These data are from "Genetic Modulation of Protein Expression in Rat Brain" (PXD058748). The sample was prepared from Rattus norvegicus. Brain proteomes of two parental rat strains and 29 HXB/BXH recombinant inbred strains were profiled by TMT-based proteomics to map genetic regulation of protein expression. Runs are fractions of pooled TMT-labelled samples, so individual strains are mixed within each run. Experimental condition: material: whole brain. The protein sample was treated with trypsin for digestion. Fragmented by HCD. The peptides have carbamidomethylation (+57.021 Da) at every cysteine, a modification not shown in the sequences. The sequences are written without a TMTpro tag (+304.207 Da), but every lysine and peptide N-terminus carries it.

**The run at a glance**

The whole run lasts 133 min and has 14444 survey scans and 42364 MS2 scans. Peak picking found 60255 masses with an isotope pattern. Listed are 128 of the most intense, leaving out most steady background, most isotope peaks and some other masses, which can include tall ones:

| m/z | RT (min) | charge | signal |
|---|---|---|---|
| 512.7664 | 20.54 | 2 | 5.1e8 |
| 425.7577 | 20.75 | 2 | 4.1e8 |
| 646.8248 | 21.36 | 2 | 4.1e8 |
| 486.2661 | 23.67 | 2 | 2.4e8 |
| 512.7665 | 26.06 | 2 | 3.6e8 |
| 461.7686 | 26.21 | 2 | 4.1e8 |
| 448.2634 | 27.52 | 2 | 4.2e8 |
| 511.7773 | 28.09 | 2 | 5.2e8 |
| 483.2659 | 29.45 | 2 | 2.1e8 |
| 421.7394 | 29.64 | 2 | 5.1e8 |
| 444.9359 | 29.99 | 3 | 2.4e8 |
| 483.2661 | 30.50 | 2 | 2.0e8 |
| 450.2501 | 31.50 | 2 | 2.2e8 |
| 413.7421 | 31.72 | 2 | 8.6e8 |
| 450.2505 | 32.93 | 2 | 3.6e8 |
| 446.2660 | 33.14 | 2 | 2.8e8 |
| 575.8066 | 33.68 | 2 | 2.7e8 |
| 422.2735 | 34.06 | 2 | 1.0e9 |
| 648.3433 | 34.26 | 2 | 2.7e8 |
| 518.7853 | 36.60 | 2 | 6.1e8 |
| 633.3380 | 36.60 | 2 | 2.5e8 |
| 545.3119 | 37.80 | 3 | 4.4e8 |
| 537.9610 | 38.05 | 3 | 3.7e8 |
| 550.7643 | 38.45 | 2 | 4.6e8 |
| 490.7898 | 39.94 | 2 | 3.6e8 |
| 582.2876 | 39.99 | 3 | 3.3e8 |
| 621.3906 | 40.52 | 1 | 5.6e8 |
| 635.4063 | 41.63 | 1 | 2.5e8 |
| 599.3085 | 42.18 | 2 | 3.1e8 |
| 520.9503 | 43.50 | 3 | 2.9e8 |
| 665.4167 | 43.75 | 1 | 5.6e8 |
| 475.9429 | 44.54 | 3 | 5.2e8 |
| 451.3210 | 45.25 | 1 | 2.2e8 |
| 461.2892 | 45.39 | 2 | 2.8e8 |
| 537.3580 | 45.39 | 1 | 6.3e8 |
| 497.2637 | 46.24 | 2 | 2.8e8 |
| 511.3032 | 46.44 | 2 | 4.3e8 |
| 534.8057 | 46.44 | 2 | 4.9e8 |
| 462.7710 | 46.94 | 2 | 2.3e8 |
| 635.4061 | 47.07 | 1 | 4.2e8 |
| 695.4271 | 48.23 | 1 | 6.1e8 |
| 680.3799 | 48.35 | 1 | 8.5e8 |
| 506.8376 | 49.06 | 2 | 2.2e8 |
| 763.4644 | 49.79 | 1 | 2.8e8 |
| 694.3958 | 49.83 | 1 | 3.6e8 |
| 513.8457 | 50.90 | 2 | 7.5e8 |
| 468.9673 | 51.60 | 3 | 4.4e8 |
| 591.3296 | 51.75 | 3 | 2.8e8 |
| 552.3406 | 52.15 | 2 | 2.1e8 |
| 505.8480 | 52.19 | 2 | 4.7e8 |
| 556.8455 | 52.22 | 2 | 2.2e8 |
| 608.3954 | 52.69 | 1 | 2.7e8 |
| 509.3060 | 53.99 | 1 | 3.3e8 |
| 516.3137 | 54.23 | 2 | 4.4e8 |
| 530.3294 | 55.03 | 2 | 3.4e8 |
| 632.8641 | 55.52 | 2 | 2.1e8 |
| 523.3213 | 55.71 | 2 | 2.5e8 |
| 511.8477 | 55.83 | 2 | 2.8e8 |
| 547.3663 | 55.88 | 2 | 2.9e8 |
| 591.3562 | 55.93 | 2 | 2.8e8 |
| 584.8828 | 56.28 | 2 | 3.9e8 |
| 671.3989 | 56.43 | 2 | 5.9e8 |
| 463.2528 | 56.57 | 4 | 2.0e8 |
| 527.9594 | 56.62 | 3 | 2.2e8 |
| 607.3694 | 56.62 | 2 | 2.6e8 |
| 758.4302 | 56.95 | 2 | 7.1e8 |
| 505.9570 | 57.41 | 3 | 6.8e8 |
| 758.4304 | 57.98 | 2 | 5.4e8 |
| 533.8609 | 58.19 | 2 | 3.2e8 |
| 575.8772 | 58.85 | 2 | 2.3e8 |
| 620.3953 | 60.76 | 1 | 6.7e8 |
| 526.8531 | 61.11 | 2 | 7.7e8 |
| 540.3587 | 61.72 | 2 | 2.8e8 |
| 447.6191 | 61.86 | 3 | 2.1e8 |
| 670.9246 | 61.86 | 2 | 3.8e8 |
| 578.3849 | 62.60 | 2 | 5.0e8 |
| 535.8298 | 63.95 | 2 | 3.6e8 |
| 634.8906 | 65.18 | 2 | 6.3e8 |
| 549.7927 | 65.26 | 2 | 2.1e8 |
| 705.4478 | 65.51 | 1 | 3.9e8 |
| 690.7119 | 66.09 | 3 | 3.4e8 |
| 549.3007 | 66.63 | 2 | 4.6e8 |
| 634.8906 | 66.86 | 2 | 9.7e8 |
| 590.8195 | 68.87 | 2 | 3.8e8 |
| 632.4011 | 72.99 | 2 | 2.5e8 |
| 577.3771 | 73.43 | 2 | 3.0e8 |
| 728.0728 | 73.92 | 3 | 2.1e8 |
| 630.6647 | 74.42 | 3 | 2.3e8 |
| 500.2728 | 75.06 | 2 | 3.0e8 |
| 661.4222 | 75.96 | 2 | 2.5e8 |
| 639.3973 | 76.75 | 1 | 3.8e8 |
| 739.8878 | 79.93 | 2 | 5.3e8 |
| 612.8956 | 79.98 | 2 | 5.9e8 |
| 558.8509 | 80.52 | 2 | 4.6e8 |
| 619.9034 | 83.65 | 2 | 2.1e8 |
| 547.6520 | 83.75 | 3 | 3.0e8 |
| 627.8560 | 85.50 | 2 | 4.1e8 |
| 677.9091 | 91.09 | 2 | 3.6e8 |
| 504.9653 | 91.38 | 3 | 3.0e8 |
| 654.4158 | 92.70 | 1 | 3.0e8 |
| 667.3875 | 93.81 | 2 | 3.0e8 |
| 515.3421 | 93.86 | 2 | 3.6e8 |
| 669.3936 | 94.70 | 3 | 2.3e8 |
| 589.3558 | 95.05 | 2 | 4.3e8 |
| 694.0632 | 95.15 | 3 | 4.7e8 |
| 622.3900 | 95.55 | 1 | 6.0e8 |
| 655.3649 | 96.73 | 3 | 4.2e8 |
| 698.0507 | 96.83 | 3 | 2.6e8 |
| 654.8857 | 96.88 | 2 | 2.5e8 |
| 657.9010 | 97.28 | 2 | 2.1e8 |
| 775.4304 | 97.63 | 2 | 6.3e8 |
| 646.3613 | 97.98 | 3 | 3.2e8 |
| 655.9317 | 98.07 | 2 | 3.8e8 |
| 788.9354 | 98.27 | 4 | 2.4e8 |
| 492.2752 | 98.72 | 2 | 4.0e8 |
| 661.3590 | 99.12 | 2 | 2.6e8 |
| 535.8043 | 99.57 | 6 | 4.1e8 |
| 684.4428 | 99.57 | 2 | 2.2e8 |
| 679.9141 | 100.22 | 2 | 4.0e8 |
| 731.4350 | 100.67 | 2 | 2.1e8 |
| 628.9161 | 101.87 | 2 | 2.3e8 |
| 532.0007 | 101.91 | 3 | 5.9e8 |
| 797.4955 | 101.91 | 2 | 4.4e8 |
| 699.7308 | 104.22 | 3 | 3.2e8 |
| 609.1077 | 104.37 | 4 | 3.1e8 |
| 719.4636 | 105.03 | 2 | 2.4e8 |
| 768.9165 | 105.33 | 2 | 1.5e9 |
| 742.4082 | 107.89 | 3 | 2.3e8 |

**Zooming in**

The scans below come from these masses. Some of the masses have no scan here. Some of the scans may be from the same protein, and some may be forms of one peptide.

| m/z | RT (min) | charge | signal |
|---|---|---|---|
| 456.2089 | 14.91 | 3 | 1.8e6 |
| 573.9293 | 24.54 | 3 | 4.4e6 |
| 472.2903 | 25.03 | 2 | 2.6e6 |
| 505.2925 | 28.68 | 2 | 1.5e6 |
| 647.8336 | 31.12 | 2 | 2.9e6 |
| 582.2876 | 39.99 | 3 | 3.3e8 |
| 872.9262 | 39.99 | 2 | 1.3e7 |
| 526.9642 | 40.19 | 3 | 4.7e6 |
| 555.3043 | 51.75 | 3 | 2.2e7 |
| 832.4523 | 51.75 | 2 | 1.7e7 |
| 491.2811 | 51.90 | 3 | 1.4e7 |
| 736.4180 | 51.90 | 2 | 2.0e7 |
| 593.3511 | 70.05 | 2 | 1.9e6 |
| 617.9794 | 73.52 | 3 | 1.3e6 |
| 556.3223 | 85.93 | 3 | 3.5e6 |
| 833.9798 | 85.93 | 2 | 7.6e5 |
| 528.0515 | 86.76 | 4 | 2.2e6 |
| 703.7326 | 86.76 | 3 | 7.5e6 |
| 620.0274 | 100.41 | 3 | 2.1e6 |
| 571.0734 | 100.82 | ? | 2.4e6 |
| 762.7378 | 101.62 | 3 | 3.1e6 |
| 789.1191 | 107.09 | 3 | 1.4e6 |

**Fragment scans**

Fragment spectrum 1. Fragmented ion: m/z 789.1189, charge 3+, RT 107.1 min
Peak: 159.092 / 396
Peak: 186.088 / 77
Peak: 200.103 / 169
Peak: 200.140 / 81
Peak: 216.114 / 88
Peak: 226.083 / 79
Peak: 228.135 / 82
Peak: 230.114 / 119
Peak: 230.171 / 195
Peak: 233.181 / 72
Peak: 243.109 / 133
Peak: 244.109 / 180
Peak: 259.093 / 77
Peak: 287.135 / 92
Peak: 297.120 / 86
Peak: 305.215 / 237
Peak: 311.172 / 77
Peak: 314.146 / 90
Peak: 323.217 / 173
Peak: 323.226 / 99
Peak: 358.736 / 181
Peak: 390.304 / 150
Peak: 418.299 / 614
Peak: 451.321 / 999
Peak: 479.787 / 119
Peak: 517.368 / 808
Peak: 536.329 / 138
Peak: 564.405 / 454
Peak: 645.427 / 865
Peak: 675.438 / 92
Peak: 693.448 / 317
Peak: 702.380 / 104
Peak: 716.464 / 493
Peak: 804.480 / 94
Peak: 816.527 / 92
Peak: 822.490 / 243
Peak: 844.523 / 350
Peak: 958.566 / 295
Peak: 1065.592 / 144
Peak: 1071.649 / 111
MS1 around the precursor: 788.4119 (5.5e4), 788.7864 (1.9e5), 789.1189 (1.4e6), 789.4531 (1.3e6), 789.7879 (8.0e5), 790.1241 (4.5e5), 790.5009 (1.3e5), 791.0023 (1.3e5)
Best hit: LVQAQNLTQGWEEIK
Match confidence: 99%
From: Spectrin repeat containing nuclear envelope protein 1 (Syne1, A0ABK0LEP2)
Assignments:
Peak: 159.092 / 396 (immonium W)
Peak: 186.088 / 77 (internal QG)
Peak: 200.103 / 169 (internal QA)
Peak: 200.140 / 81 (internal VQ-CO)
Peak: 216.114 / 88 (internal GW-CO)
Peak: 226.083 / 79 (?)
Peak: 228.135 / 82 (internal VQ)
Peak: 230.114 / 119 (internal TQ)
Peak: 230.171 / 195 (?)
Peak: 233.181 / 72 (?)
Peak: 243.109 / 133 (internal QN)
Peak: 244.109 / 180 (internal GW)
Peak: 259.093 / 77 (internal EE)
Peak: 287.135 / 92 (internal TQG)
Peak: 297.120 / 86 (?)
Peak: 305.215 / 237 (whole tag)
Peak: 311.172 / 77 (?)
Peak: 314.146 / 90 (internal AQN)
Peak: 323.217 / 173 (?)
Peak: 323.226 / 99 (?)
Peak: 358.736 / 181 (?)
Peak: 390.304 / 150 (a1+)
Peak: 418.299 / 614 (b1+)
Peak: 451.321 / 999 (y1+)
Peak: 479.787 / 119 (?)
Peak: 517.368 / 808 (b2+)
Peak: 536.329 / 138 (?)
Peak: 564.405 / 454 (y2+)
Peak: 645.427 / 865 (b3+)
Peak: 675.438 / 92 (y3-H2O+)
Peak: 693.448 / 317 (y3+)
Peak: 702.380 / 104 (?)
Peak: 716.464 / 493 (b4+)
Peak: 804.480 / 94 (y4-H2O+)
Peak: 816.527 / 92 (a5+)
Peak: 822.490 / 243 (y4+)
Peak: 844.523 / 350 (b5+)
Peak: 958.566 / 295 (b6+)
Peak: 1065.592 / 144 (y6+)
Peak: 1071.649 / 111 (b7+)

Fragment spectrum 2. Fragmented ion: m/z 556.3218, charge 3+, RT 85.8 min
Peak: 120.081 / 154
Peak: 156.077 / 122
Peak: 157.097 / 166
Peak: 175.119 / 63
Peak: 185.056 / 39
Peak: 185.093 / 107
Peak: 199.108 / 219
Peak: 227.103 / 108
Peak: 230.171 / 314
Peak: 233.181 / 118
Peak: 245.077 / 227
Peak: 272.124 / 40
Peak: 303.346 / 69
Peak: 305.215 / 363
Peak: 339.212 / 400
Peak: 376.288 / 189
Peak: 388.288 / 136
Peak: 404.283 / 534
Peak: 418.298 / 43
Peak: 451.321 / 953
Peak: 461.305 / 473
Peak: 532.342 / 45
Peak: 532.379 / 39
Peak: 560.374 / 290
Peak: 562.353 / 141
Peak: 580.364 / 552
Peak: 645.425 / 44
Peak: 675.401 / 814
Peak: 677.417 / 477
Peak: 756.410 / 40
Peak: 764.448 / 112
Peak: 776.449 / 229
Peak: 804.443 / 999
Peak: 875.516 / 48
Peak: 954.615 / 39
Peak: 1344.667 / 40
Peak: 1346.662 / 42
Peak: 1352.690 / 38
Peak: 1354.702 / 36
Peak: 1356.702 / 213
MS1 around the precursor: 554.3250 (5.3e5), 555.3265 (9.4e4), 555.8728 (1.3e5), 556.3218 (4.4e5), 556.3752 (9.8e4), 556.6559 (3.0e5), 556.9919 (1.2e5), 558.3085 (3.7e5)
Best hit: VGVDEVSPEK
Match confidence: 99%
From: Complement component C9 (C9, Q62930)
Assignments:
Peak: 120.081 / 154 (?)
Peak: 156.077 / 122 (?)
Peak: 157.097 / 166 (internal GV)
Peak: 175.119 / 63 (?)
Peak: 185.056 / 39 (?)
Peak: 185.093 / 107 (internal SP)
Peak: 199.108 / 219 (internal PE-CO)
Peak: 227.103 / 108 (internal PE)
Peak: 230.171 / 314 (?)
Peak: 233.181 / 118 (?)
Peak: 245.077 / 227 (internal DE)
Peak: 272.124 / 40 (internal GVD)
Peak: 303.346 / 69 (?)
Peak: 305.215 / 363 (whole tag)
Peak: 339.212 / 400 (y3++)
Peak: 376.288 / 189 (a1+)
Peak: 388.288 / 136 (?)
Peak: 404.283 / 534 (b1+)
Peak: 418.298 / 43 (?)
Peak: 451.321 / 953 (y1+)
Peak: 461.305 / 473 (b2+)
Peak: 532.342 / 45 (?)
Peak: 532.379 / 39 (a3+)
Peak: 560.374 / 290 (b3+)
Peak: 562.353 / 141 (y2-H2O+)
Peak: 580.364 / 552 (y2+)
Peak: 645.425 / 44 (?)
Peak: 675.401 / 814 (b4+)
Peak: 677.417 / 477 (y3+)
Peak: 756.410 / 40 (?)
Peak: 764.448 / 112 (y4+)
Peak: 776.449 / 229 (a5+)
Peak: 804.443 / 999 (b5+)
Peak: 875.516 / 48 (?)
Peak: 954.615 / 39 (?)
Peak: 1344.667 / 40 (?)
Peak: 1346.662 / 42 (?)
Peak: 1352.690 / 38 (?)
Peak: 1354.702 / 36 (?)
Peak: 1356.702 / 213 (?)

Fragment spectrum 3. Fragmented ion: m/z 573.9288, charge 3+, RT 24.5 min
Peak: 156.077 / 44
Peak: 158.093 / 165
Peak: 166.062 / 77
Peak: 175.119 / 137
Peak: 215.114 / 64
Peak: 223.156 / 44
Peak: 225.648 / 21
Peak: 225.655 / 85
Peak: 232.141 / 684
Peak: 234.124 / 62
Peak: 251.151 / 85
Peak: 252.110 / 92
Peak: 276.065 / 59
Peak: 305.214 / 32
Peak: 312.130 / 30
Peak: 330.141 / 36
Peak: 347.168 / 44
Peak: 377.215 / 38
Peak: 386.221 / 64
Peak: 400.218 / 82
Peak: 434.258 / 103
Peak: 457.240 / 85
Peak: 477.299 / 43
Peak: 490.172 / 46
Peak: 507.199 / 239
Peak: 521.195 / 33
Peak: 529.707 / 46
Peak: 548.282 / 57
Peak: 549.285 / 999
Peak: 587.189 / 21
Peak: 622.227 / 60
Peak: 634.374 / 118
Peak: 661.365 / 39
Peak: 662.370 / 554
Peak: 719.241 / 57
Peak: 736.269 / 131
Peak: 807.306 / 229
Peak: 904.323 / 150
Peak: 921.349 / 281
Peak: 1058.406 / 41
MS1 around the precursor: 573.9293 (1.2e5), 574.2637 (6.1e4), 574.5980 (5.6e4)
Best hit: EDLHNANDCDGR
Match confidence: 99%
From: SRSF protein kinase 1 (Srpk1, A0A9K3Y6Q8)
Assignments:
Peak: 156.077 / 44 (?)
Peak: 158.093 / 165 (y1-NH3+)
Peak: 166.062 / 77 (?)
Peak: 175.119 / 137 (y1+)
Peak: 215.114 / 64 (y2-NH3+)
Peak: 223.156 / 44 (internal LH-CO)
Peak: 225.648 / 21 (?)
Peak: 225.655 / 85 (?)
Peak: 232.141 / 684 (y2+)
Peak: 234.124 / 62 (?)
Peak: 251.151 / 85 (internal LH)
Peak: 252.110 / 92 (internal HN)
Peak: 276.065 / 59 (internal DC)
Peak: 305.214 / 32 (whole tag)
Peak: 312.130 / 30 (?)
Peak: 330.141 / 36 (y3-NH3+)
Peak: 347.168 / 44 (y3+)
Peak: 377.215 / 38 (?)
Peak: 386.221 / 64 (?)
Peak: 400.218 / 82 (b4++)
Peak: 434.258 / 103 (b1+)
Peak: 457.240 / 85 (b5++)
Peak: 477.299 / 43 (?)
Peak: 490.172 / 46 (y4-NH3+)
Peak: 507.199 / 239 (y4+)
Peak: 521.195 / 33 (y9-NH3++)
Peak: 529.707 / 46 (y9++)
Peak: 548.282 / 57 (?)
Peak: 549.285 / 999 (b2+)
Peak: 587.189 / 21 (?)
Peak: 622.227 / 60 (y5+)
Peak: 634.374 / 118 (a3+)
Peak: 661.365 / 39 (?)
Peak: 662.370 / 554 (b3+)
Peak: 719.241 / 57 (y6-NH3+)
Peak: 736.269 / 131 (y6+)
Peak: 807.306 / 229 (y7+)
Peak: 904.323 / 150 (y8-NH3+)
Peak: 921.349 / 281 (y8+)
Peak: 1058.406 / 41 (y9+)

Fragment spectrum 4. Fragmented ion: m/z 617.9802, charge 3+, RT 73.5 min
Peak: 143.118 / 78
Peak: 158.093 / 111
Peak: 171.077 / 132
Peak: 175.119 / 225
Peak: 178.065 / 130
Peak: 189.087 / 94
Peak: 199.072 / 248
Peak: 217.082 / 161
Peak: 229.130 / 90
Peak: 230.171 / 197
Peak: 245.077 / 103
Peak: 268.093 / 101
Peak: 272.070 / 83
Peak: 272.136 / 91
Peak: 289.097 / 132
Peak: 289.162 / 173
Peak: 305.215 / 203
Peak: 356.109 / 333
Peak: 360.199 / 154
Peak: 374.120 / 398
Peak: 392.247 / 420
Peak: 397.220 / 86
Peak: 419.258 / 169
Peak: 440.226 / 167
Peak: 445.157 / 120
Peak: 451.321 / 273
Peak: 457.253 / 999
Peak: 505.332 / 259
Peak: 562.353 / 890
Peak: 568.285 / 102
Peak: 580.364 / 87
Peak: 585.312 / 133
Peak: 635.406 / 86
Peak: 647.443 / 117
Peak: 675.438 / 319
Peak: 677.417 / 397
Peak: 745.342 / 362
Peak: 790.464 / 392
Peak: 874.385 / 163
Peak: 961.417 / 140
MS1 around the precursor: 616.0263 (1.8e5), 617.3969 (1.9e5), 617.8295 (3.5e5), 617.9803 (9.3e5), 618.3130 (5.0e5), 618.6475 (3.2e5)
Best hit: SIGLDTSECQPAGGR
Match confidence: 99%
From: Raftlin family member 2 (Rftn2, A0ABK0LKZ9)
Assignments:
Peak: 143.118 / 78 (?)
Peak: 158.093 / 111 (y1-NH3+)
Peak: 171.077 / 132 (internal TS-H2O)
Peak: 175.119 / 225 (y1+)
Peak: 178.065 / 130 (?)
Peak: 189.087 / 94 (internal TS)
Peak: 199.072 / 248 (internal DT-H2O)
Peak: 217.082 / 161 (internal DT)
Peak: 229.130 / 90 (y5++)
Peak: 230.171 / 197 (?)
Peak: 245.077 / 103 (?)
Peak: 268.093 / 101 (?)
Peak: 272.070 / 83 (?)
Peak: 272.136 / 91 (y3-NH3+)
Peak: 289.097 / 132 (internal CQ)
Peak: 289.162 / 173 (y3+)
Peak: 305.215 / 203 (whole tag)
Peak: 356.109 / 333 (?)
Peak: 360.199 / 154 (y4+)
Peak: 374.120 / 398 (?)
Peak: 392.247 / 420 (b1+)
Peak: 397.220 / 86 (?)
Peak: 419.258 / 169 (?)
Peak: 440.226 / 167 (y5-NH3+)
Peak: 445.157 / 120 (?)
Peak: 451.321 / 273 (?)
Peak: 457.253 / 999 (y5+)
Peak: 505.332 / 259 (b2+)
Peak: 562.353 / 890 (b3+)
Peak: 568.285 / 102 (y6-NH3+)
Peak: 580.364 / 87 (?)
Peak: 585.312 / 133 (y6+)
Peak: 635.406 / 86 (?)
Peak: 647.443 / 117 (a4+)
Peak: 675.438 / 319 (b4+)
Peak: 677.417 / 397 (?)
Peak: 745.342 / 362 (y7+)
Peak: 790.464 / 392 (b5+)
Peak: 874.385 / 163 (y8+)
Peak: 961.417 / 140 (y9+)

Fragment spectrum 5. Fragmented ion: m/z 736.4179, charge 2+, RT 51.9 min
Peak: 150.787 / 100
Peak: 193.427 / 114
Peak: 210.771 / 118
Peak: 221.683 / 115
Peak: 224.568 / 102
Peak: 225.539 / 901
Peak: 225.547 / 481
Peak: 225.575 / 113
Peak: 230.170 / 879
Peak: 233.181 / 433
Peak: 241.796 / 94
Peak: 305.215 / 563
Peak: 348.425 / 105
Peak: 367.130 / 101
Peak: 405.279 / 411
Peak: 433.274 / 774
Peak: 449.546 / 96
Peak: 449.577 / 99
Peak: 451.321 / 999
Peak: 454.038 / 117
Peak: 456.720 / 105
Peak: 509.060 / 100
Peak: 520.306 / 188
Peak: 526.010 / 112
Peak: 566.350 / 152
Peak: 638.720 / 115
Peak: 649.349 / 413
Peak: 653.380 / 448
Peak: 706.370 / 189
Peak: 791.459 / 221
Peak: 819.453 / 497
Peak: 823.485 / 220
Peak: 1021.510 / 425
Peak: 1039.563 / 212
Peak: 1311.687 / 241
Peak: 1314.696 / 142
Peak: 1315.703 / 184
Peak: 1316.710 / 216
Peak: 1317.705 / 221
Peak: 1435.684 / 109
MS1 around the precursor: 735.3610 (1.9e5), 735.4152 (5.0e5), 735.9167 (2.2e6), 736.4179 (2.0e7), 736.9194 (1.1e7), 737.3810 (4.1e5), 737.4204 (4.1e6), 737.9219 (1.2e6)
Best hit: QSEGLSDK
Match confidence: 99%
From: Erlin-2 (Erlin2, B5DEH2)
Assignments:
Peak: 150.787 / 100 (?)
Peak: 193.427 / 114 (?)
Peak: 210.771 / 118 (?)
Peak: 221.683 / 115 (?)
Peak: 224.568 / 102 (?)
Peak: 225.539 / 901 (?)
Peak: 225.547 / 481 (?)
Peak: 225.575 / 113 (?)
Peak: 230.170 / 879 (?)
Peak: 233.181 / 433 (?)
Peak: 241.796 / 94 (?)
Peak: 305.215 / 563 (whole tag)
Peak: 348.425 / 105 (?)
Peak: 367.130 / 101 (?)
Peak: 405.279 / 411 (a1+)
Peak: 433.274 / 774 (b1+)
Peak: 449.546 / 96 (?)
Peak: 449.577 / 99 (?)
Peak: 451.321 / 999 (y1+)
Peak: 454.038 / 117 (?)
Peak: 456.720 / 105 (?)
Peak: 509.060 / 100 (?)
Peak: 520.306 / 188 (b2+)
Peak: 526.010 / 112 (?)
Peak: 566.350 / 152 (y2+)
Peak: 638.720 / 115 (?)
Peak: 649.349 / 413 (b3+)
Peak: 653.380 / 448 (y3+)
Peak: 706.370 / 189 (b4+)
Peak: 791.459 / 221 (a5+)
Peak: 819.453 / 497 (b5+)
Peak: 823.485 / 220 (y5+)
Peak: 1021.510 / 425 (b7+)
Peak: 1039.563 / 212 (y7+)
Peak: 1311.687 / 241 (?)
Peak: 1314.696 / 142 (?)
Peak: 1315.703 / 184 (?)
Peak: 1316.710 / 216 (?)
Peak: 1317.705 / 221 (?)
Peak: 1435.684 / 109 (?)

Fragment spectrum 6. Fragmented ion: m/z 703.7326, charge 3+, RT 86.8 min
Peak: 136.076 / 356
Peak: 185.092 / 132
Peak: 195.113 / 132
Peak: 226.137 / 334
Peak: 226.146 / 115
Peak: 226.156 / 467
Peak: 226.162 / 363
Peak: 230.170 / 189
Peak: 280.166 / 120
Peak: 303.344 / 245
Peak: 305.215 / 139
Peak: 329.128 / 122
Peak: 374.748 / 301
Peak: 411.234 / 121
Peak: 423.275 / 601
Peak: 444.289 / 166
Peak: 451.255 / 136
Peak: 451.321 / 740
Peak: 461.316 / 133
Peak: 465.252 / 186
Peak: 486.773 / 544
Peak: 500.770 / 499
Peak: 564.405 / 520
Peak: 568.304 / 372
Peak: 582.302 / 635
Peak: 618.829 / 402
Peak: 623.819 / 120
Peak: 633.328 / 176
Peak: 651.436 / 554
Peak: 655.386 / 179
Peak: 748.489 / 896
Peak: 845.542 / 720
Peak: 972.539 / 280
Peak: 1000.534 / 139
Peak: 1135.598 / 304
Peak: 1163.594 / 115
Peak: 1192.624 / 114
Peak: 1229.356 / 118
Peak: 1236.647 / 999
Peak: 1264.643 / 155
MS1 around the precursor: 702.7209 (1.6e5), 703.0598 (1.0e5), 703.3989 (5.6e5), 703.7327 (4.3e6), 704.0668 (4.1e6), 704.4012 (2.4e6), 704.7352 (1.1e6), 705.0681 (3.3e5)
Best hit: RPNPCAYTPPSLK
Match confidence: 99%
From: Protein phosphatase 1 regulatory subunit 1B (Ppp1r1b, Q6J4I0)
Assignments:
Peak: 136.076 / 356 (immonium Y)
Peak: 185.092 / 132 (internal PS)
Peak: 195.113 / 132 (internal PP)
Peak: 226.137 / 334 (?)
Peak: 226.146 / 115 (?)
Peak: 226.156 / 467 (?)
Peak: 226.162 / 363 (y1++)
Peak: 230.170 / 189 (?)
Peak: 280.166 / 120 (?)
Peak: 303.344 / 245 (?)
Peak: 305.215 / 139 (whole tag)
Peak: 329.128 / 122 (internal PCA)
Peak: 374.748 / 301 (y4++)
Peak: 411.234 / 121 (?)
Peak: 423.275 / 601 (y5++)
Peak: 444.289 / 166 (?)
Peak: 451.255 / 136 (?)
Peak: 451.321 / 740 (y1+)
Peak: 461.316 / 133 (b1+)
Peak: 465.252 / 186 (b5++)
Peak: 486.773 / 544 (?)
Peak: 500.770 / 499 (b6++)
Peak: 564.405 / 520 (y2+)
Peak: 568.304 / 372 (?)
Peak: 582.302 / 635 (b7++)
Peak: 618.829 / 402 (?)
Peak: 623.819 / 120 (b8-H2O++)
Peak: 633.328 / 176 (?)
Peak: 651.436 / 554 (y3+)
Peak: 655.386 / 179 (b3-NH3+)
Peak: 748.489 / 896 (y4+)
Peak: 845.542 / 720 (y5+)
Peak: 972.539 / 280 (a6+)
Peak: 1000.534 / 139 (b6+)
Peak: 1135.598 / 304 (a7+)
Peak: 1163.594 / 115 (b7+)
Peak: 1192.624 / 114 (?)
Peak: 1229.356 / 118 (?)
Peak: 1236.647 / 999 (a8+)
Peak: 1264.643 / 155 (b8+)

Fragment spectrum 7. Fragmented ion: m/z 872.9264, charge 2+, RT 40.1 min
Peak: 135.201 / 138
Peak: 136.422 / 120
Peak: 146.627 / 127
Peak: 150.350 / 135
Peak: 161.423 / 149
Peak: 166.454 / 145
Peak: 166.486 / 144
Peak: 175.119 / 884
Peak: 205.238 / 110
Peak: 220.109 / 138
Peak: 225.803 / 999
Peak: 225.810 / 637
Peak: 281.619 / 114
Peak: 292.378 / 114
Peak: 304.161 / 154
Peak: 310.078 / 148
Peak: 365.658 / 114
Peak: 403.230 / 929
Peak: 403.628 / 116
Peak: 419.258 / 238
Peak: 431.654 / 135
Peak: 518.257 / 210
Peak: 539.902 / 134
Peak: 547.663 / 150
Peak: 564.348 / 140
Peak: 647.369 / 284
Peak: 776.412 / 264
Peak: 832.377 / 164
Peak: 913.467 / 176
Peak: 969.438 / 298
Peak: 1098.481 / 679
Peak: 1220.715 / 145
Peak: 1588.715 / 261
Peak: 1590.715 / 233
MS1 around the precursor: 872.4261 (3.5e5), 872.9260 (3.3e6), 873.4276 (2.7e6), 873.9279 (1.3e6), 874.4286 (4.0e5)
Best hit: NIDEHANEDVER
Match confidence: 99%
From: small monomeric GTPase (Rab10, M0R717)
Assignments:
Peak: 135.201 / 138 (?)
Peak: 136.422 / 120 (?)
Peak: 146.627 / 127 (?)
Peak: 150.350 / 135 (?)
Peak: 161.423 / 149 (?)
Peak: 166.454 / 145 (?)
Peak: 166.486 / 144 (?)
Peak: 175.119 / 884 (y1+)
Peak: 205.238 / 110 (?)
Peak: 220.109 / 138 (?)
Peak: 225.803 / 999 (?)
Peak: 225.810 / 637 (?)
Peak: 281.619 / 114 (?)
Peak: 292.378 / 114 (?)
Peak: 304.161 / 154 (y2+)
Peak: 310.078 / 148 (?)
Peak: 365.658 / 114 (?)
Peak: 403.230 / 929 (y3+)
Peak: 403.628 / 116 (?)
Peak: 419.258 / 238 (b1+)
Peak: 431.654 / 135 (?)
Peak: 518.257 / 210 (y4+)
Peak: 539.902 / 134 (?)
Peak: 547.663 / 150 (?)
Peak: 564.348 / 140 (?)
Peak: 647.369 / 284 (b3+)
Peak: 776.412 / 264 (b4+)
Peak: 832.377 / 164 (y7+)
Peak: 913.467 / 176 (b5+)
Peak: 969.438 / 298 (y8+)
Peak: 1098.481 / 679 (y9+)
Peak: 1220.715 / 145 (?)
Peak: 1588.715 / 261 (?)
Peak: 1590.715 / 233 (?)

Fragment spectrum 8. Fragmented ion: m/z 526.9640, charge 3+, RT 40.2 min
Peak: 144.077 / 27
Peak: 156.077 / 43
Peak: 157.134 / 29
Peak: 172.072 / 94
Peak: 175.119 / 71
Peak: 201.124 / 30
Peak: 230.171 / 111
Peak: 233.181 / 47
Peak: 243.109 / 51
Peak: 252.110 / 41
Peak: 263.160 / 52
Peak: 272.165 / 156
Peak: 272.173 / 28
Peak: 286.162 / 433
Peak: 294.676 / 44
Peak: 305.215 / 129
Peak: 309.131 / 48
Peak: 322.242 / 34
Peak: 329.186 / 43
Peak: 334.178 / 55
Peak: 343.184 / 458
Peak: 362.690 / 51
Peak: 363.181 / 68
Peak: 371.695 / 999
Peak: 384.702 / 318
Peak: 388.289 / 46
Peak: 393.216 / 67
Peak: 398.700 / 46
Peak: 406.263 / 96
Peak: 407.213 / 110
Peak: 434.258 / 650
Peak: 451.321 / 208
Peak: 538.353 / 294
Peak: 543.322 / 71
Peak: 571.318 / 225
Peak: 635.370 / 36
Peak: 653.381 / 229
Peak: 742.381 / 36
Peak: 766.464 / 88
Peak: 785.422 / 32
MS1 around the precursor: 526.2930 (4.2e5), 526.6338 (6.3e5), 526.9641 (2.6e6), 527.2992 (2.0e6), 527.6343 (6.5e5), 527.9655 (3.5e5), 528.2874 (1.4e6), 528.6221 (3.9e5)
Best hit: EHNGALDSK
Match confidence: 99%
From: SRSF protein kinase 1 (Srpk1, A0A9K3Y6Q8)
Assignments:
Peak: 144.077 / 27 (internal NG-CO)
Peak: 156.077 / 43 (?)
Peak: 157.134 / 29 (?)
Peak: 172.072 / 94 (internal NG)
Peak: 175.119 / 71 (?)
Peak: 201.124 / 30 (?)
Peak: 230.171 / 111 (?)
Peak: 233.181 / 47 (?)
Peak: 243.109 / 51 (internal NGA)
Peak: 252.110 / 41 (internal HN)
Peak: 263.160 / 52 (?)
Peak: 272.165 / 156 (?)
Peak: 272.173 / 28 (?)
Peak: 286.162 / 433 (b2++)
Peak: 294.676 / 44 (?)
Peak: 305.215 / 129 (whole tag)
Peak: 309.131 / 48 (internal HNG)
Peak: 322.242 / 34 (?)
Peak: 329.186 / 43 (?)
Peak: 334.178 / 55 (b3-H2O++)
Peak: 343.184 / 458 (b3++)
Peak: 362.690 / 51 (b4-H2O++)
Peak: 363.181 / 68 (b4-NH3++)
Peak: 371.695 / 999 (b4++)
Peak: 384.702 / 318 (?)
Peak: 388.289 / 46 (?)
Peak: 393.216 / 67 (?)
Peak: 398.700 / 46 (b5-NH3++)
Peak: 406.263 / 96 (a1+)
Peak: 407.213 / 110 (b5++)
Peak: 434.258 / 650 (b1+)
Peak: 451.321 / 208 (y1+)
Peak: 538.353 / 294 (y2+)
Peak: 543.322 / 71 (a2+)
Peak: 571.318 / 225 (b2+)
Peak: 635.370 / 36 (y3-H2O+)
Peak: 653.381 / 229 (y3+)
Peak: 742.381 / 36 (b4+)
Peak: 766.464 / 88 (y4+)
Peak: 785.422 / 32 (?)

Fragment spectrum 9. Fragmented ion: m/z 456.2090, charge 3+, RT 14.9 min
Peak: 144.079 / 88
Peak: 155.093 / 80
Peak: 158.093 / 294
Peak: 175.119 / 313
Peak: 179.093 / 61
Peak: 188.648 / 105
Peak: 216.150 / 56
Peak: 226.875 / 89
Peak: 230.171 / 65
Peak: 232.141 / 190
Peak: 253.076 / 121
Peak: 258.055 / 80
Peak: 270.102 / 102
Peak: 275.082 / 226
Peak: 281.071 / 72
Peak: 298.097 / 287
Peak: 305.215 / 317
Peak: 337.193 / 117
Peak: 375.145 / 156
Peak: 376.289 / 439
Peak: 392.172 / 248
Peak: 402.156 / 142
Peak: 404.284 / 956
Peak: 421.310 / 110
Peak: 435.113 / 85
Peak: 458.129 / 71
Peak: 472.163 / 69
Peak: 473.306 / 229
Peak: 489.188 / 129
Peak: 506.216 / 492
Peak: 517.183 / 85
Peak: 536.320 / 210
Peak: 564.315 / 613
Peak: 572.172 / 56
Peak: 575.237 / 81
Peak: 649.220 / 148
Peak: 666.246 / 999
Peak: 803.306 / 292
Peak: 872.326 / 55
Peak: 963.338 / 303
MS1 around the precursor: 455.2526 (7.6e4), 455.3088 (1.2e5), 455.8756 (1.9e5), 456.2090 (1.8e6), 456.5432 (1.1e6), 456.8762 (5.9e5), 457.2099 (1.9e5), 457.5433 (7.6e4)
Best hit: VCHCNCGR
Match confidence: 99%
From: Transmembrane protein 240 (Tmem240, A0ABK0LHR1)
Assignments:
Peak: 144.079 / 88 (?)
Peak: 155.093 / 80 (?)
Peak: 158.093 / 294 (y1-NH3+)
Peak: 175.119 / 313 (y1+)
Peak: 179.093 / 61 (?)
Peak: 188.648 / 105 (?)
Peak: 216.150 / 56 (?)
Peak: 226.875 / 89 (?)
Peak: 230.171 / 65 (?)
Peak: 232.141 / 190 (y2+)
Peak: 253.076 / 121 (?)
Peak: 258.055 / 80 (?)
Peak: 270.102 / 102 (internal CH-CO)
Peak: 275.082 / 226 (internal CN)
Peak: 281.071 / 72 (?)
Peak: 298.097 / 287 (internal CH)
Peak: 305.215 / 317 (whole tag)
Peak: 337.193 / 117 (?)
Peak: 375.145 / 156 (y3-NH3+)
Peak: 376.289 / 439 (a1+)
Peak: 392.172 / 248 (y3+)
Peak: 402.156 / 142 (y6++)
Peak: 404.284 / 956 (b1+)
Peak: 421.310 / 110 (?)
Peak: 435.113 / 85 (internal CNC)
Peak: 458.129 / 71 (internal CHC)
Peak: 472.163 / 69 (?)
Peak: 473.306 / 229 (?)
Peak: 489.188 / 129 (y4-NH3+)
Peak: 506.216 / 492 (y4+)
Peak: 517.183 / 85 (?)
Peak: 536.320 / 210 (a2+)
Peak: 564.315 / 613 (b2+)
Peak: 572.172 / 56 (internal CHCN)
Peak: 575.237 / 81 (?)
Peak: 649.220 / 148 (y5-NH3+)
Peak: 666.246 / 999 (y5+)
Peak: 803.306 / 292 (y6+)
Peak: 872.326 / 55 (?)
Peak: 963.338 / 303 (y7+)

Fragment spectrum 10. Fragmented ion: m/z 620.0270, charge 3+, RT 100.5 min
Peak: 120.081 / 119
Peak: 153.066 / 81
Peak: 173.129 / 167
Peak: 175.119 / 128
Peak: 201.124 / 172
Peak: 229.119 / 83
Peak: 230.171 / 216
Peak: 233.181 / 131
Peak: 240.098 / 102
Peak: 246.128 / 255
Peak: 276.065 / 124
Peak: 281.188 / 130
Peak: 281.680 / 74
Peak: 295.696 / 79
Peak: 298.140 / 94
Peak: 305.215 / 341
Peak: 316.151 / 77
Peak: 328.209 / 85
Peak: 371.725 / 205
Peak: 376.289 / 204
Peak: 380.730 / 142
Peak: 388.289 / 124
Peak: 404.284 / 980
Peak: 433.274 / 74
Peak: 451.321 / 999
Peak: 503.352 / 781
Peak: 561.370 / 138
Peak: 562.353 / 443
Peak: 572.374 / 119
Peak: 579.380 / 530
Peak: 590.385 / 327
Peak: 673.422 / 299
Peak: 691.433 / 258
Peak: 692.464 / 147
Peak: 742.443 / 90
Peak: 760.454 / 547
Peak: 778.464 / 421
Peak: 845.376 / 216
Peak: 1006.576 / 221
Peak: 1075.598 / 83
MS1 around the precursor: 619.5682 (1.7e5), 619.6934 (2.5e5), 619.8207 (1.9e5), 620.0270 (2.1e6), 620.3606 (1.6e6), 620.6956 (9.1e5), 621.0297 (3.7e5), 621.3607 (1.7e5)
Best hit: VVSTSLDCLQK
Match confidence: 99%
From: Brefeldin A-inhibited guanine nucleotide-exchange protein 2 (Arfgef2, Q7TSU1)
Assignments:
Peak: 120.081 / 119 (?)
Peak: 153.066 / 81 (?)
Peak: 173.129 / 167 (internal SL-CO)
Peak: 175.119 / 128 (?)
Peak: 201.124 / 172 (internal SL)
Peak: 229.119 / 83 (internal LD)
Peak: 230.171 / 216 (?)
Peak: 233.181 / 131 (?)
Peak: 240.098 / 102 (?)
Peak: 246.128 / 255 (?)
Peak: 276.065 / 124 (internal DC)
Peak: 281.188 / 130 (?)
Peak: 281.680 / 74 (y2-NH3++)
Peak: 295.696 / 79 (?)
Peak: 298.140 / 94 (internal SLD-H2O)
Peak: 305.215 / 341 (whole tag)
Peak: 316.151 / 77 (internal SLD)
Peak: 328.209 / 85 (?)
Peak: 371.725 / 205 (?)
Peak: 376.289 / 204 (a1+)
Peak: 380.730 / 142 (?)
Peak: 388.289 / 124 (?)
Peak: 404.284 / 980 (b1+)
Peak: 433.274 / 74 (?)
Peak: 451.321 / 999 (y1+)
Peak: 503.352 / 781 (b2+)
Peak: 561.370 / 138 (y2-H2O+)
Peak: 562.353 / 443 (y2-NH3+)
Peak: 572.374 / 119 (b3-H2O+)
Peak: 579.380 / 530 (y2+)
Peak: 590.385 / 327 (b3+)
Peak: 673.422 / 299 (b4-H2O+)
Peak: 691.433 / 258 (b4+)
Peak: 692.464 / 147 (y3+)
Peak: 742.443 / 90 (?)
Peak: 760.454 / 547 (b5-H2O+)
Peak: 778.464 / 421 (b5+)
Peak: 845.376 / 216 (?)
Peak: 1006.576 / 221 (b7+)
Peak: 1075.598 / 83 (?)

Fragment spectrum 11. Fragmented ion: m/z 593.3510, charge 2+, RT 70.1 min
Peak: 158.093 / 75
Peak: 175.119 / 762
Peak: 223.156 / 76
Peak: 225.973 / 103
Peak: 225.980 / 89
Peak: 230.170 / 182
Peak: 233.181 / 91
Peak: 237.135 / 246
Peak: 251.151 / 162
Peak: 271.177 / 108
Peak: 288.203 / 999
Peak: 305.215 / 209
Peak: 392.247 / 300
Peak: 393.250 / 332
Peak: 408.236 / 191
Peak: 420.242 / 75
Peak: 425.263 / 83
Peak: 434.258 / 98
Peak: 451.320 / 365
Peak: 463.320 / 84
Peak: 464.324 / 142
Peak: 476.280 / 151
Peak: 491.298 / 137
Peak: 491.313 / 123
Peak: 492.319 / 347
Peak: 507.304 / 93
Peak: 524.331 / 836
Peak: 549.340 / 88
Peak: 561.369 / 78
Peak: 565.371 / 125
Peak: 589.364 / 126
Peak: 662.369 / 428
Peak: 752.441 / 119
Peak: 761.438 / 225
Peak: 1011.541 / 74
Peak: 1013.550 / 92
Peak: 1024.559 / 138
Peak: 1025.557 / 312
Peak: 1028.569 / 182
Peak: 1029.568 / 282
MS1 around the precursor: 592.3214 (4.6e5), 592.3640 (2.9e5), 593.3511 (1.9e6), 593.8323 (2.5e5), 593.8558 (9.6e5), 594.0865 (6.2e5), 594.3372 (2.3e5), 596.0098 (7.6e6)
Best hit: ELDVHLR
Match confidence: 98%
From: Membrane-associated guanylate kinase, WW and PDZ domain-containing protein 2 (Magi2, O88382)
Assignments:
Peak: 158.093 / 75 (y1-NH3+)
Peak: 175.119 / 762 (y1+)
Peak: 223.156 / 76 (internal HL-CO)
Peak: 225.973 / 103 (?)
Peak: 225.980 / 89 (?)
Peak: 230.170 / 182 (?)
Peak: 233.181 / 91 (?)
Peak: 237.135 / 246 (internal VH)
Peak: 251.151 / 162 (internal HL)
Peak: 271.177 / 108 (y2-NH3+)
Peak: 288.203 / 999 (y2+)
Peak: 305.215 / 209 (whole tag)
Peak: 392.247 / 300 (?)
Peak: 393.250 / 332 (?)
Peak: 408.236 / 191 (y3-NH3+)
Peak: 420.242 / 75 (?)
Peak: 425.263 / 83 (y3+)
Peak: 434.258 / 98 (b1+)
Peak: 451.320 / 365 (?)
Peak: 463.320 / 84 (?)
Peak: 464.324 / 142 (?)
Peak: 476.280 / 151 (?)
Peak: 491.298 / 137 (?)
Peak: 491.313 / 123 (?)
Peak: 492.319 / 347 (?)
Peak: 507.304 / 93 (y4-NH3+)
Peak: 524.331 / 836 (y4+)
Peak: 549.340 / 88 (?)
Peak: 561.369 / 78 (?)
Peak: 565.371 / 125 (?)
Peak: 589.364 / 126 (?)
Peak: 662.369 / 428 (b3+)
Peak: 752.441 / 119 (y6+)
Peak: 761.438 / 225 (b4+)
Peak: 1011.541 / 74 (?)
Peak: 1013.550 / 92 (?)
Peak: 1024.559 / 138 (?)
Peak: 1025.557 / 312 (?)
Peak: 1028.569 / 182 (?)
Peak: 1029.568 / 282 (?)

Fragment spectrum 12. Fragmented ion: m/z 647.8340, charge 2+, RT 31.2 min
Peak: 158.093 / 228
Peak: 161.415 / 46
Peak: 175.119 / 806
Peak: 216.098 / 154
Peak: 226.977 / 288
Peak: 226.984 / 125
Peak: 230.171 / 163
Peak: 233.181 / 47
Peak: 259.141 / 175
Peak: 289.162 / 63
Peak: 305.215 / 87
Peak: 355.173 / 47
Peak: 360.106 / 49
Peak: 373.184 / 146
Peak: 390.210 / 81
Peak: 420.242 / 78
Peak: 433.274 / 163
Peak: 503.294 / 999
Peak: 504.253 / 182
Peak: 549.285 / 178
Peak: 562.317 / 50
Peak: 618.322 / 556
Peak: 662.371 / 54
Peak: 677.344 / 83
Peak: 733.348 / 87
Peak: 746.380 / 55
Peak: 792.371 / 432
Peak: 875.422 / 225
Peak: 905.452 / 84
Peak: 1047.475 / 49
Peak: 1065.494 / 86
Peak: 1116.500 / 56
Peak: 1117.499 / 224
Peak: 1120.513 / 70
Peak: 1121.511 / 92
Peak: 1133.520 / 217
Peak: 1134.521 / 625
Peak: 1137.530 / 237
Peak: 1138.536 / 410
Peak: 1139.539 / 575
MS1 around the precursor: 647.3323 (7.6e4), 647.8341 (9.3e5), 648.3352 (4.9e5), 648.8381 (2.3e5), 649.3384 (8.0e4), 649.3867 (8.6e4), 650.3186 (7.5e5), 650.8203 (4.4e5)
Best hit: QEDDLNTR
Match confidence: 99%
From: Complement C1s subcomponent (C1s, Q6P6T1)
Assignments:
Peak: 158.093 / 228 (y1-NH3+)
Peak: 161.415 / 46 (?)
Peak: 175.119 / 806 (y1+)
Peak: 216.098 / 154 (internal NT)
Peak: 226.977 / 288 (?)
Peak: 226.984 / 125 (?)
Peak: 230.171 / 163 (?)
Peak: 233.181 / 47 (?)
Peak: 259.141 / 175 (y2-NH3+)
Peak: 289.162 / 63 (?)
Peak: 305.215 / 87 (whole tag)
Peak: 355.173 / 47 (?)
Peak: 360.106 / 49 (internal EDD)
Peak: 373.184 / 146 (y3-NH3+)
Peak: 390.210 / 81 (y3+)
Peak: 420.242 / 78 (?)
Peak: 433.274 / 163 (b1+)
Peak: 503.294 / 999 (y4+)
Peak: 504.253 / 182 (?)
Peak: 549.285 / 178 (?)
Peak: 562.317 / 50 (b2+)
Peak: 618.322 / 556 (y5+)
Peak: 662.371 / 54 (?)
Peak: 677.344 / 83 (b3+)
Peak: 733.348 / 87 (y6+)
Peak: 746.380 / 55 (?)
Peak: 792.371 / 432 (b4+)
Peak: 875.422 / 225 (?)
Peak: 905.452 / 84 (b5+)
Peak: 1047.475 / 49 (?)
Peak: 1065.494 / 86 (?)
Peak: 1116.500 / 56 (?)
Peak: 1117.499 / 224 (?)
Peak: 1120.513 / 70 (?)
Peak: 1121.511 / 92 (?)
Peak: 1133.520 / 217 (?)
Peak: 1134.521 / 625 (?)
Peak: 1137.530 / 237 (?)
Peak: 1138.536 / 410 (?)
Peak: 1139.539 / 575 (?)

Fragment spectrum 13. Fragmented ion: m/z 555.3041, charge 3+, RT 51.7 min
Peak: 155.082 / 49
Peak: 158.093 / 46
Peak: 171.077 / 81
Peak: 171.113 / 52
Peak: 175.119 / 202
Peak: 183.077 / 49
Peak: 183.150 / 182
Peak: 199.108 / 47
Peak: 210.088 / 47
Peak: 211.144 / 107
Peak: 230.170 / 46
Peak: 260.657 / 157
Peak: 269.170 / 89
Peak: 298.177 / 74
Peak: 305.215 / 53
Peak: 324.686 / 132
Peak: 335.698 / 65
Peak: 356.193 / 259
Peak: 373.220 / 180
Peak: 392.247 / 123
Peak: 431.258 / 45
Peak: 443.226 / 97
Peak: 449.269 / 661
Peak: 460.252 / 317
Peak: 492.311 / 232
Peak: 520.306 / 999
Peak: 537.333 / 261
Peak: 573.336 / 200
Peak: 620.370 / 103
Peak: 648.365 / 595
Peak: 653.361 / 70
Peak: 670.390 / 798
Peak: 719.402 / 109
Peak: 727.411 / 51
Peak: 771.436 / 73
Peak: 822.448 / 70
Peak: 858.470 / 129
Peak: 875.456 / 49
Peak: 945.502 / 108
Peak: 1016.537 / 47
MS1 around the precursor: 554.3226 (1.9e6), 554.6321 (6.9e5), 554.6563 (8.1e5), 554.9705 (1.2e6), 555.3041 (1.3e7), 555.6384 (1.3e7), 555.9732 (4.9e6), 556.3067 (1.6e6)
Best hit: SGAQASSTPLSPTR
Match confidence: 99%
From: Prelamin-A/C (Lmna, P48679)
Assignments:
Peak: 155.082 / 49 (?)
Peak: 158.093 / 46 (y1-NH3+)
Peak: 171.077 / 81 (?)
Peak: 171.113 / 52 (internal TP-CO)
Peak: 175.119 / 202 (y1+)
Peak: 183.077 / 49 (?)
Peak: 183.150 / 182 (internal PL-CO)
Peak: 199.108 / 47 (internal TP)
Peak: 210.088 / 47 (?)
Peak: 211.144 / 107 (internal PL)
Peak: 230.170 / 46 (?)
Peak: 260.657 / 157 (?)
Peak: 269.170 / 89 (?)
Peak: 298.177 / 74 (internal PLS)
Peak: 305.215 / 53 (whole tag)
Peak: 324.686 / 132 (?)
Peak: 335.698 / 65 (y6++)
Peak: 356.193 / 259 (y3-NH3+)
Peak: 373.220 / 180 (y3+)
Peak: 392.247 / 123 (b1+)
Peak: 431.258 / 45 (b2-H2O+)
Peak: 443.226 / 97 (y4-NH3+)
Peak: 449.269 / 661 (b2+)
Peak: 460.252 / 317 (y4+)
Peak: 492.311 / 232 (a3+)
Peak: 520.306 / 999 (b3+)
Peak: 537.333 / 261 (?)
Peak: 573.336 / 200 (y5+)
Peak: 620.370 / 103 (a4+)
Peak: 648.365 / 595 (b4+)
Peak: 653.361 / 70 (y6-NH3+)
Peak: 670.390 / 798 (y6+)
Peak: 719.402 / 109 (b5+)
Peak: 727.411 / 51 (?)
Peak: 771.436 / 73 (y7+)
Peak: 822.448 / 70 (?)
Peak: 858.470 / 129 (y8+)
Peak: 875.456 / 49 (b7-H2O+)
Peak: 945.502 / 108 (y9+)
Peak: 1016.537 / 47 (y10+)

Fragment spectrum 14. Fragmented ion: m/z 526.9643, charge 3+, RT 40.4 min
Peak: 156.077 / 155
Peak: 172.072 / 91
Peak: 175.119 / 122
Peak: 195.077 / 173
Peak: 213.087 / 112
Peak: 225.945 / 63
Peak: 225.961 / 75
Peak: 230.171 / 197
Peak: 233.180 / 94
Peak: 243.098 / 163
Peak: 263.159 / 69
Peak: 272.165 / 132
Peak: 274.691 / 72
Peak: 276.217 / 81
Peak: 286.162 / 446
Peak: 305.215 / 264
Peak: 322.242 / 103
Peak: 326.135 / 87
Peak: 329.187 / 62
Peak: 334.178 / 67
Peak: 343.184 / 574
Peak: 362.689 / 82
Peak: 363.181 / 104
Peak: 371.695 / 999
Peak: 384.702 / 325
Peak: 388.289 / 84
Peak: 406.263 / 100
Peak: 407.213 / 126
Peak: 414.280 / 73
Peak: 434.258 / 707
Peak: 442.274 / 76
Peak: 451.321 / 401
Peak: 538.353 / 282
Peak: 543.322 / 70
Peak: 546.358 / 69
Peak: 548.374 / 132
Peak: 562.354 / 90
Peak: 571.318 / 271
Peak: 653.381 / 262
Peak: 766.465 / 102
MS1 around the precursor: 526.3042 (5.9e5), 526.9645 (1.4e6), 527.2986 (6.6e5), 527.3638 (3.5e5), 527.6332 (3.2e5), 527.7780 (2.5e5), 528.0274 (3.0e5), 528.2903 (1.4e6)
Same precursor as scan 8 and at about the same time. The peaks in common include scan 8's b2++, b3++, b4++, b5++, y1+, y2+, y3+ and y4+.
Best hit: EHNGALDSK
Match confidence: 99%
From: SRSF protein kinase 1 (Srpk1, A0A9K3Y6Q8)
Assignments:
Peak: 156.077 / 155 (?)
Peak: 172.072 / 91 (internal NG)
Peak: 175.119 / 122 (?)
Peak: 195.077 / 173 (?)
Peak: 213.087 / 112 (?)
Peak: 225.945 / 63 (?)
Peak: 225.961 / 75 (?)
Peak: 230.171 / 197 (?)
Peak: 233.180 / 94 (?)
Peak: 243.098 / 163 (?)
Peak: 263.159 / 69 (?)
Peak: 272.165 / 132 (?)
Peak: 274.691 / 72 (?)
Peak: 276.217 / 81 (?)
Peak: 286.162 / 446 (b2++)
Peak: 305.215 / 264 (whole tag)
Peak: 322.242 / 103 (?)
Peak: 326.135 / 87 (?)
Peak: 329.187 / 62 (?)
Peak: 334.178 / 67 (b3-H2O++)
Peak: 343.184 / 574 (b3++)
Peak: 362.689 / 82 (b4-H2O++)
Peak: 363.181 / 104 (b4-NH3++)
Peak: 371.695 / 999 (b4++)
Peak: 384.702 / 325 (?)
Peak: 388.289 / 84 (?)
Peak: 406.263 / 100 (a1+)
Peak: 407.213 / 126 (b5++)
Peak: 414.280 / 73 (?)
Peak: 434.258 / 707 (b1+)
Peak: 442.274 / 76 (?)
Peak: 451.321 / 401 (y1+)
Peak: 538.353 / 282 (y2+)
Peak: 543.322 / 70 (a2+)
Peak: 546.358 / 69 (?)
Peak: 548.374 / 132 (?)
Peak: 562.354 / 90 (?)
Peak: 571.318 / 271 (b2+)
Peak: 653.381 / 262 (y3+)
Peak: 766.465 / 102 (y4+)

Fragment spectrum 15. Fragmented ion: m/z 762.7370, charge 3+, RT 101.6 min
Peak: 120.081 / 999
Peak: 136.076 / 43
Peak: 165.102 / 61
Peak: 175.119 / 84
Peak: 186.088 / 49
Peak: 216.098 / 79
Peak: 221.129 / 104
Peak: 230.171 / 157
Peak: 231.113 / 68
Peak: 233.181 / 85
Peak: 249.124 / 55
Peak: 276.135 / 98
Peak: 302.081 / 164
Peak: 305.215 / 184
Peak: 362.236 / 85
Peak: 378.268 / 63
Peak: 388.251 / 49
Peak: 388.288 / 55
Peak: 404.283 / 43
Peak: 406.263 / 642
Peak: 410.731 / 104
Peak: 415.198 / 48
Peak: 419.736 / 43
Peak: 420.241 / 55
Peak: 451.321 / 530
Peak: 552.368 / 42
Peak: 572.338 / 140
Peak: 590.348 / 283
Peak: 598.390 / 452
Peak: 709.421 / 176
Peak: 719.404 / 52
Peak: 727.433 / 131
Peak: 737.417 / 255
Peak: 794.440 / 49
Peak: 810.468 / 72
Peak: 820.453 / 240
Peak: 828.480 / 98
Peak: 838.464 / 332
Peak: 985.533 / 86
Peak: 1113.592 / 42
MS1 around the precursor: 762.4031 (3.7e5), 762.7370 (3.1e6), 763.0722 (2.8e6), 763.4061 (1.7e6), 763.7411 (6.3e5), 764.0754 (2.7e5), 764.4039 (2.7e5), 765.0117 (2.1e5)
Best hit: TPSFTFQGSSNTEFK
Match confidence: 99%
From: E3 SUMO-protein ligase RanBP2 (Ranbp2, A0A8I5YC36)
Assignments:
Peak: 120.081 / 999 (immonium F)
Peak: 136.076 / 43 (?)
Peak: 165.102 / 61 (?)
Peak: 175.119 / 84 (?)
Peak: 186.088 / 49 (internal QG)
Peak: 216.098 / 79 (internal NT)
Peak: 221.129 / 104 (internal FT-CO)
Peak: 230.171 / 157 (?)
Peak: 231.113 / 68 (internal FT-H2O)
Peak: 233.181 / 85 (?)
Peak: 249.124 / 55 (internal FT)
Peak: 276.135 / 98 (internal FQ)
Peak: 302.081 / 164 (?)
Peak: 305.215 / 184 (whole tag)
Peak: 362.236 / 85 (?)
Peak: 378.268 / 63 (a1+)
Peak: 388.251 / 49 (?)
Peak: 388.288 / 55 (?)
Peak: 404.283 / 43 (?)
Peak: 406.263 / 642 (b1+)
Peak: 410.731 / 104 (?)
Peak: 415.198 / 48 (?)
Peak: 419.736 / 43 (?)
Peak: 420.241 / 55 (?)
Peak: 451.321 / 530 (y1+)
Peak: 552.368 / 42 (?)
Peak: 572.338 / 140 (b3-H2O+)
Peak: 590.348 / 283 (b3+)
Peak: 598.390 / 452 (y2+)
Peak: 709.421 / 176 (y3-H2O+)
Peak: 719.404 / 52 (b4-H2O+)
Peak: 727.433 / 131 (y3+)
Peak: 737.417 / 255 (b4+)
Peak: 794.440 / 49 (?)
Peak: 810.468 / 72 (y4-H2O+)
Peak: 820.453 / 240 (b5-H2O+)
Peak: 828.480 / 98 (y4+)
Peak: 838.464 / 332 (b5+)
Peak: 985.533 / 86 (b6+)
Peak: 1113.592 / 42 (b7+)

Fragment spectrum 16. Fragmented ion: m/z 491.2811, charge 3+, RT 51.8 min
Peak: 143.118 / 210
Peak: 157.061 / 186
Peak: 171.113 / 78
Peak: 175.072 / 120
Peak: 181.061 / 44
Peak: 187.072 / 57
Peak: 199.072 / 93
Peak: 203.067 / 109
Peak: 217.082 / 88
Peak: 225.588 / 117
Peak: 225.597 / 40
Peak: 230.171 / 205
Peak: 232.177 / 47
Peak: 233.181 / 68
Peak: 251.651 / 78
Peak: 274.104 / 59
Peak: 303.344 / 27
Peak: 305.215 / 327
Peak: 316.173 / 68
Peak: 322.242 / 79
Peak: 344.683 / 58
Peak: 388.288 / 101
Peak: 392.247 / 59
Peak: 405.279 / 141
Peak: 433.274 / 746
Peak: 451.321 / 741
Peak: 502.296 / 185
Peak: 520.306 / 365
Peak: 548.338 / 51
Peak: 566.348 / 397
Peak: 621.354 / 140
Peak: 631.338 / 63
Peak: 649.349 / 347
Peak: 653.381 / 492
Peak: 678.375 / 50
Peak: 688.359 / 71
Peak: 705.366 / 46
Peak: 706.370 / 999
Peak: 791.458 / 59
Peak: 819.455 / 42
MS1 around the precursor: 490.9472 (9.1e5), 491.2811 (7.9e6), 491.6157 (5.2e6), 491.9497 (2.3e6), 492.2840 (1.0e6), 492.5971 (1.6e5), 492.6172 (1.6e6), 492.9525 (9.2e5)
Same neutral mass as scan 5, at another charge and at about the same time. The peaks in common include scan 5's b1+, b2+, b3+, b4+, b5+, y1+, y2+ and y3+.
Best hit: QSEGLSDK
Match confidence: 99%
From: Erlin-2 (Erlin2, B5DEH2)
Assignments:
Peak: 143.118 / 210 (internal GL-CO)
Peak: 157.061 / 186 (?)
Peak: 171.113 / 78 (internal GL)
Peak: 175.072 / 120 (internal SD-CO)
Peak: 181.061 / 44 (?)
Peak: 187.072 / 57 (internal EG)
Peak: 199.072 / 93 (internal SE-H2O)
Peak: 203.067 / 109 (internal SD)
Peak: 217.082 / 88 (internal SE)
Peak: 225.588 / 117 (?)
Peak: 225.597 / 40 (?)
Peak: 230.171 / 205 (?)
Peak: 232.177 / 47 (?)
Peak: 233.181 / 68 (?)
Peak: 251.651 / 78 (?)
Peak: 274.104 / 59 (internal SEG)
Peak: 303.344 / 27 (?)
Peak: 305.215 / 327 (whole tag)
Peak: 316.173 / 68 (?)
Peak: 322.242 / 79 (?)
Peak: 344.683 / 58 (?)
Peak: 388.288 / 101 (?)
Peak: 392.247 / 59 (?)
Peak: 405.279 / 141 (a1+)
Peak: 433.274 / 746 (b1+)
Peak: 451.321 / 741 (y1+)
Peak: 502.296 / 185 (b2-H2O+)
Peak: 520.306 / 365 (b2+)
Peak: 548.338 / 51 (y2-H2O+)
Peak: 566.348 / 397 (y2+)
Peak: 621.354 / 140 (a3+)
Peak: 631.338 / 63 (b3-H2O+)
Peak: 649.349 / 347 (b3+)
Peak: 653.381 / 492 (y3+)
Peak: 678.375 / 50 (a4+)
Peak: 688.359 / 71 (b4-H2O+)
Peak: 705.366 / 46 (?)
Peak: 706.370 / 999 (b4+)
Peak: 791.458 / 59 (a5+)
Peak: 819.455 / 42 (b5+)

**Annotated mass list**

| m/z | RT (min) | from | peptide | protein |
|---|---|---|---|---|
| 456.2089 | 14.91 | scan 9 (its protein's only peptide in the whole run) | VCHCNCGR | Tmem240 (rests on one peptide) |
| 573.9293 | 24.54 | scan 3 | EDLHNANDCDGR | Srpk1 |
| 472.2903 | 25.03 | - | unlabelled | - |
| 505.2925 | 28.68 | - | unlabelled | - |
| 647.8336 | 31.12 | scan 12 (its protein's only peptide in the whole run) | QEDDLNTR | C1s (rests on one peptide) |
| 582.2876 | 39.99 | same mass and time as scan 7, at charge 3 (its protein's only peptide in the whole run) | NIDEHANEDVER | Rab10 (rests on one peptide) |
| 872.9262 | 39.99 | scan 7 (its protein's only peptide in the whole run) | NIDEHANEDVER | Rab10 (rests on one peptide) |
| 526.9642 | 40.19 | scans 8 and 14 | EHNGALDSK | Srpk1 |
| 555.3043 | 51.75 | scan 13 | SGAQASSTPLSPTR | Lmna |
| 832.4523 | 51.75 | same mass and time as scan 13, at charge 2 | SGAQASSTPLSPTR | Lmna |
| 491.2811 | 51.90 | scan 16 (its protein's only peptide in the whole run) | QSEGLSDK | Erlin2 (rests on one peptide) |
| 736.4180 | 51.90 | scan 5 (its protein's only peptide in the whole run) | QSEGLSDK | Erlin2 (rests on one peptide) |
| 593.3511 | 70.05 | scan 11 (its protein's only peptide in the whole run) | ELDVHLR | Magi2 (rests on one peptide) |
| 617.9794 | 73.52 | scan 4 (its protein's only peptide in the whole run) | SIGLDTSECQPAGGR | Rftn2 (rests on one peptide) |
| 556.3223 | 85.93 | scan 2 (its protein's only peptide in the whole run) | VGVDEVSPEK | C9 (rests on one peptide) |
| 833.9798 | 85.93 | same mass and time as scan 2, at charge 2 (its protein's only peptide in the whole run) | VGVDEVSPEK | C9 (rests on one peptide) |
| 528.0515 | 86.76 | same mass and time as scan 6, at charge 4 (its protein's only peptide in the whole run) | RPNPCAYTPPSLK | Ppp1r1b (rests on one peptide) |
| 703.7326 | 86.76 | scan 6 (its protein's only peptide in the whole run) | RPNPCAYTPPSLK | Ppp1r1b (rests on one peptide) |
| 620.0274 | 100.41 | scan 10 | VVSTSLDCLQK | Arfgef2 |
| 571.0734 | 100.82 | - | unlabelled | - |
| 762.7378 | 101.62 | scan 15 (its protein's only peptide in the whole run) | TPSFTFQGSSNTEFK | Ranbp2 (rests on one peptide) |
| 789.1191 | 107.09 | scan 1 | LVQAQNLTQGWEEIK | Syne1 |

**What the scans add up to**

- Scans 3, 8 and 14: 2 peptides of SRSF protein kinase 1 (Srpk1, A0A9K3Y6Q8). These scans cover residues 378-389 and 462-470 of its 655 residues.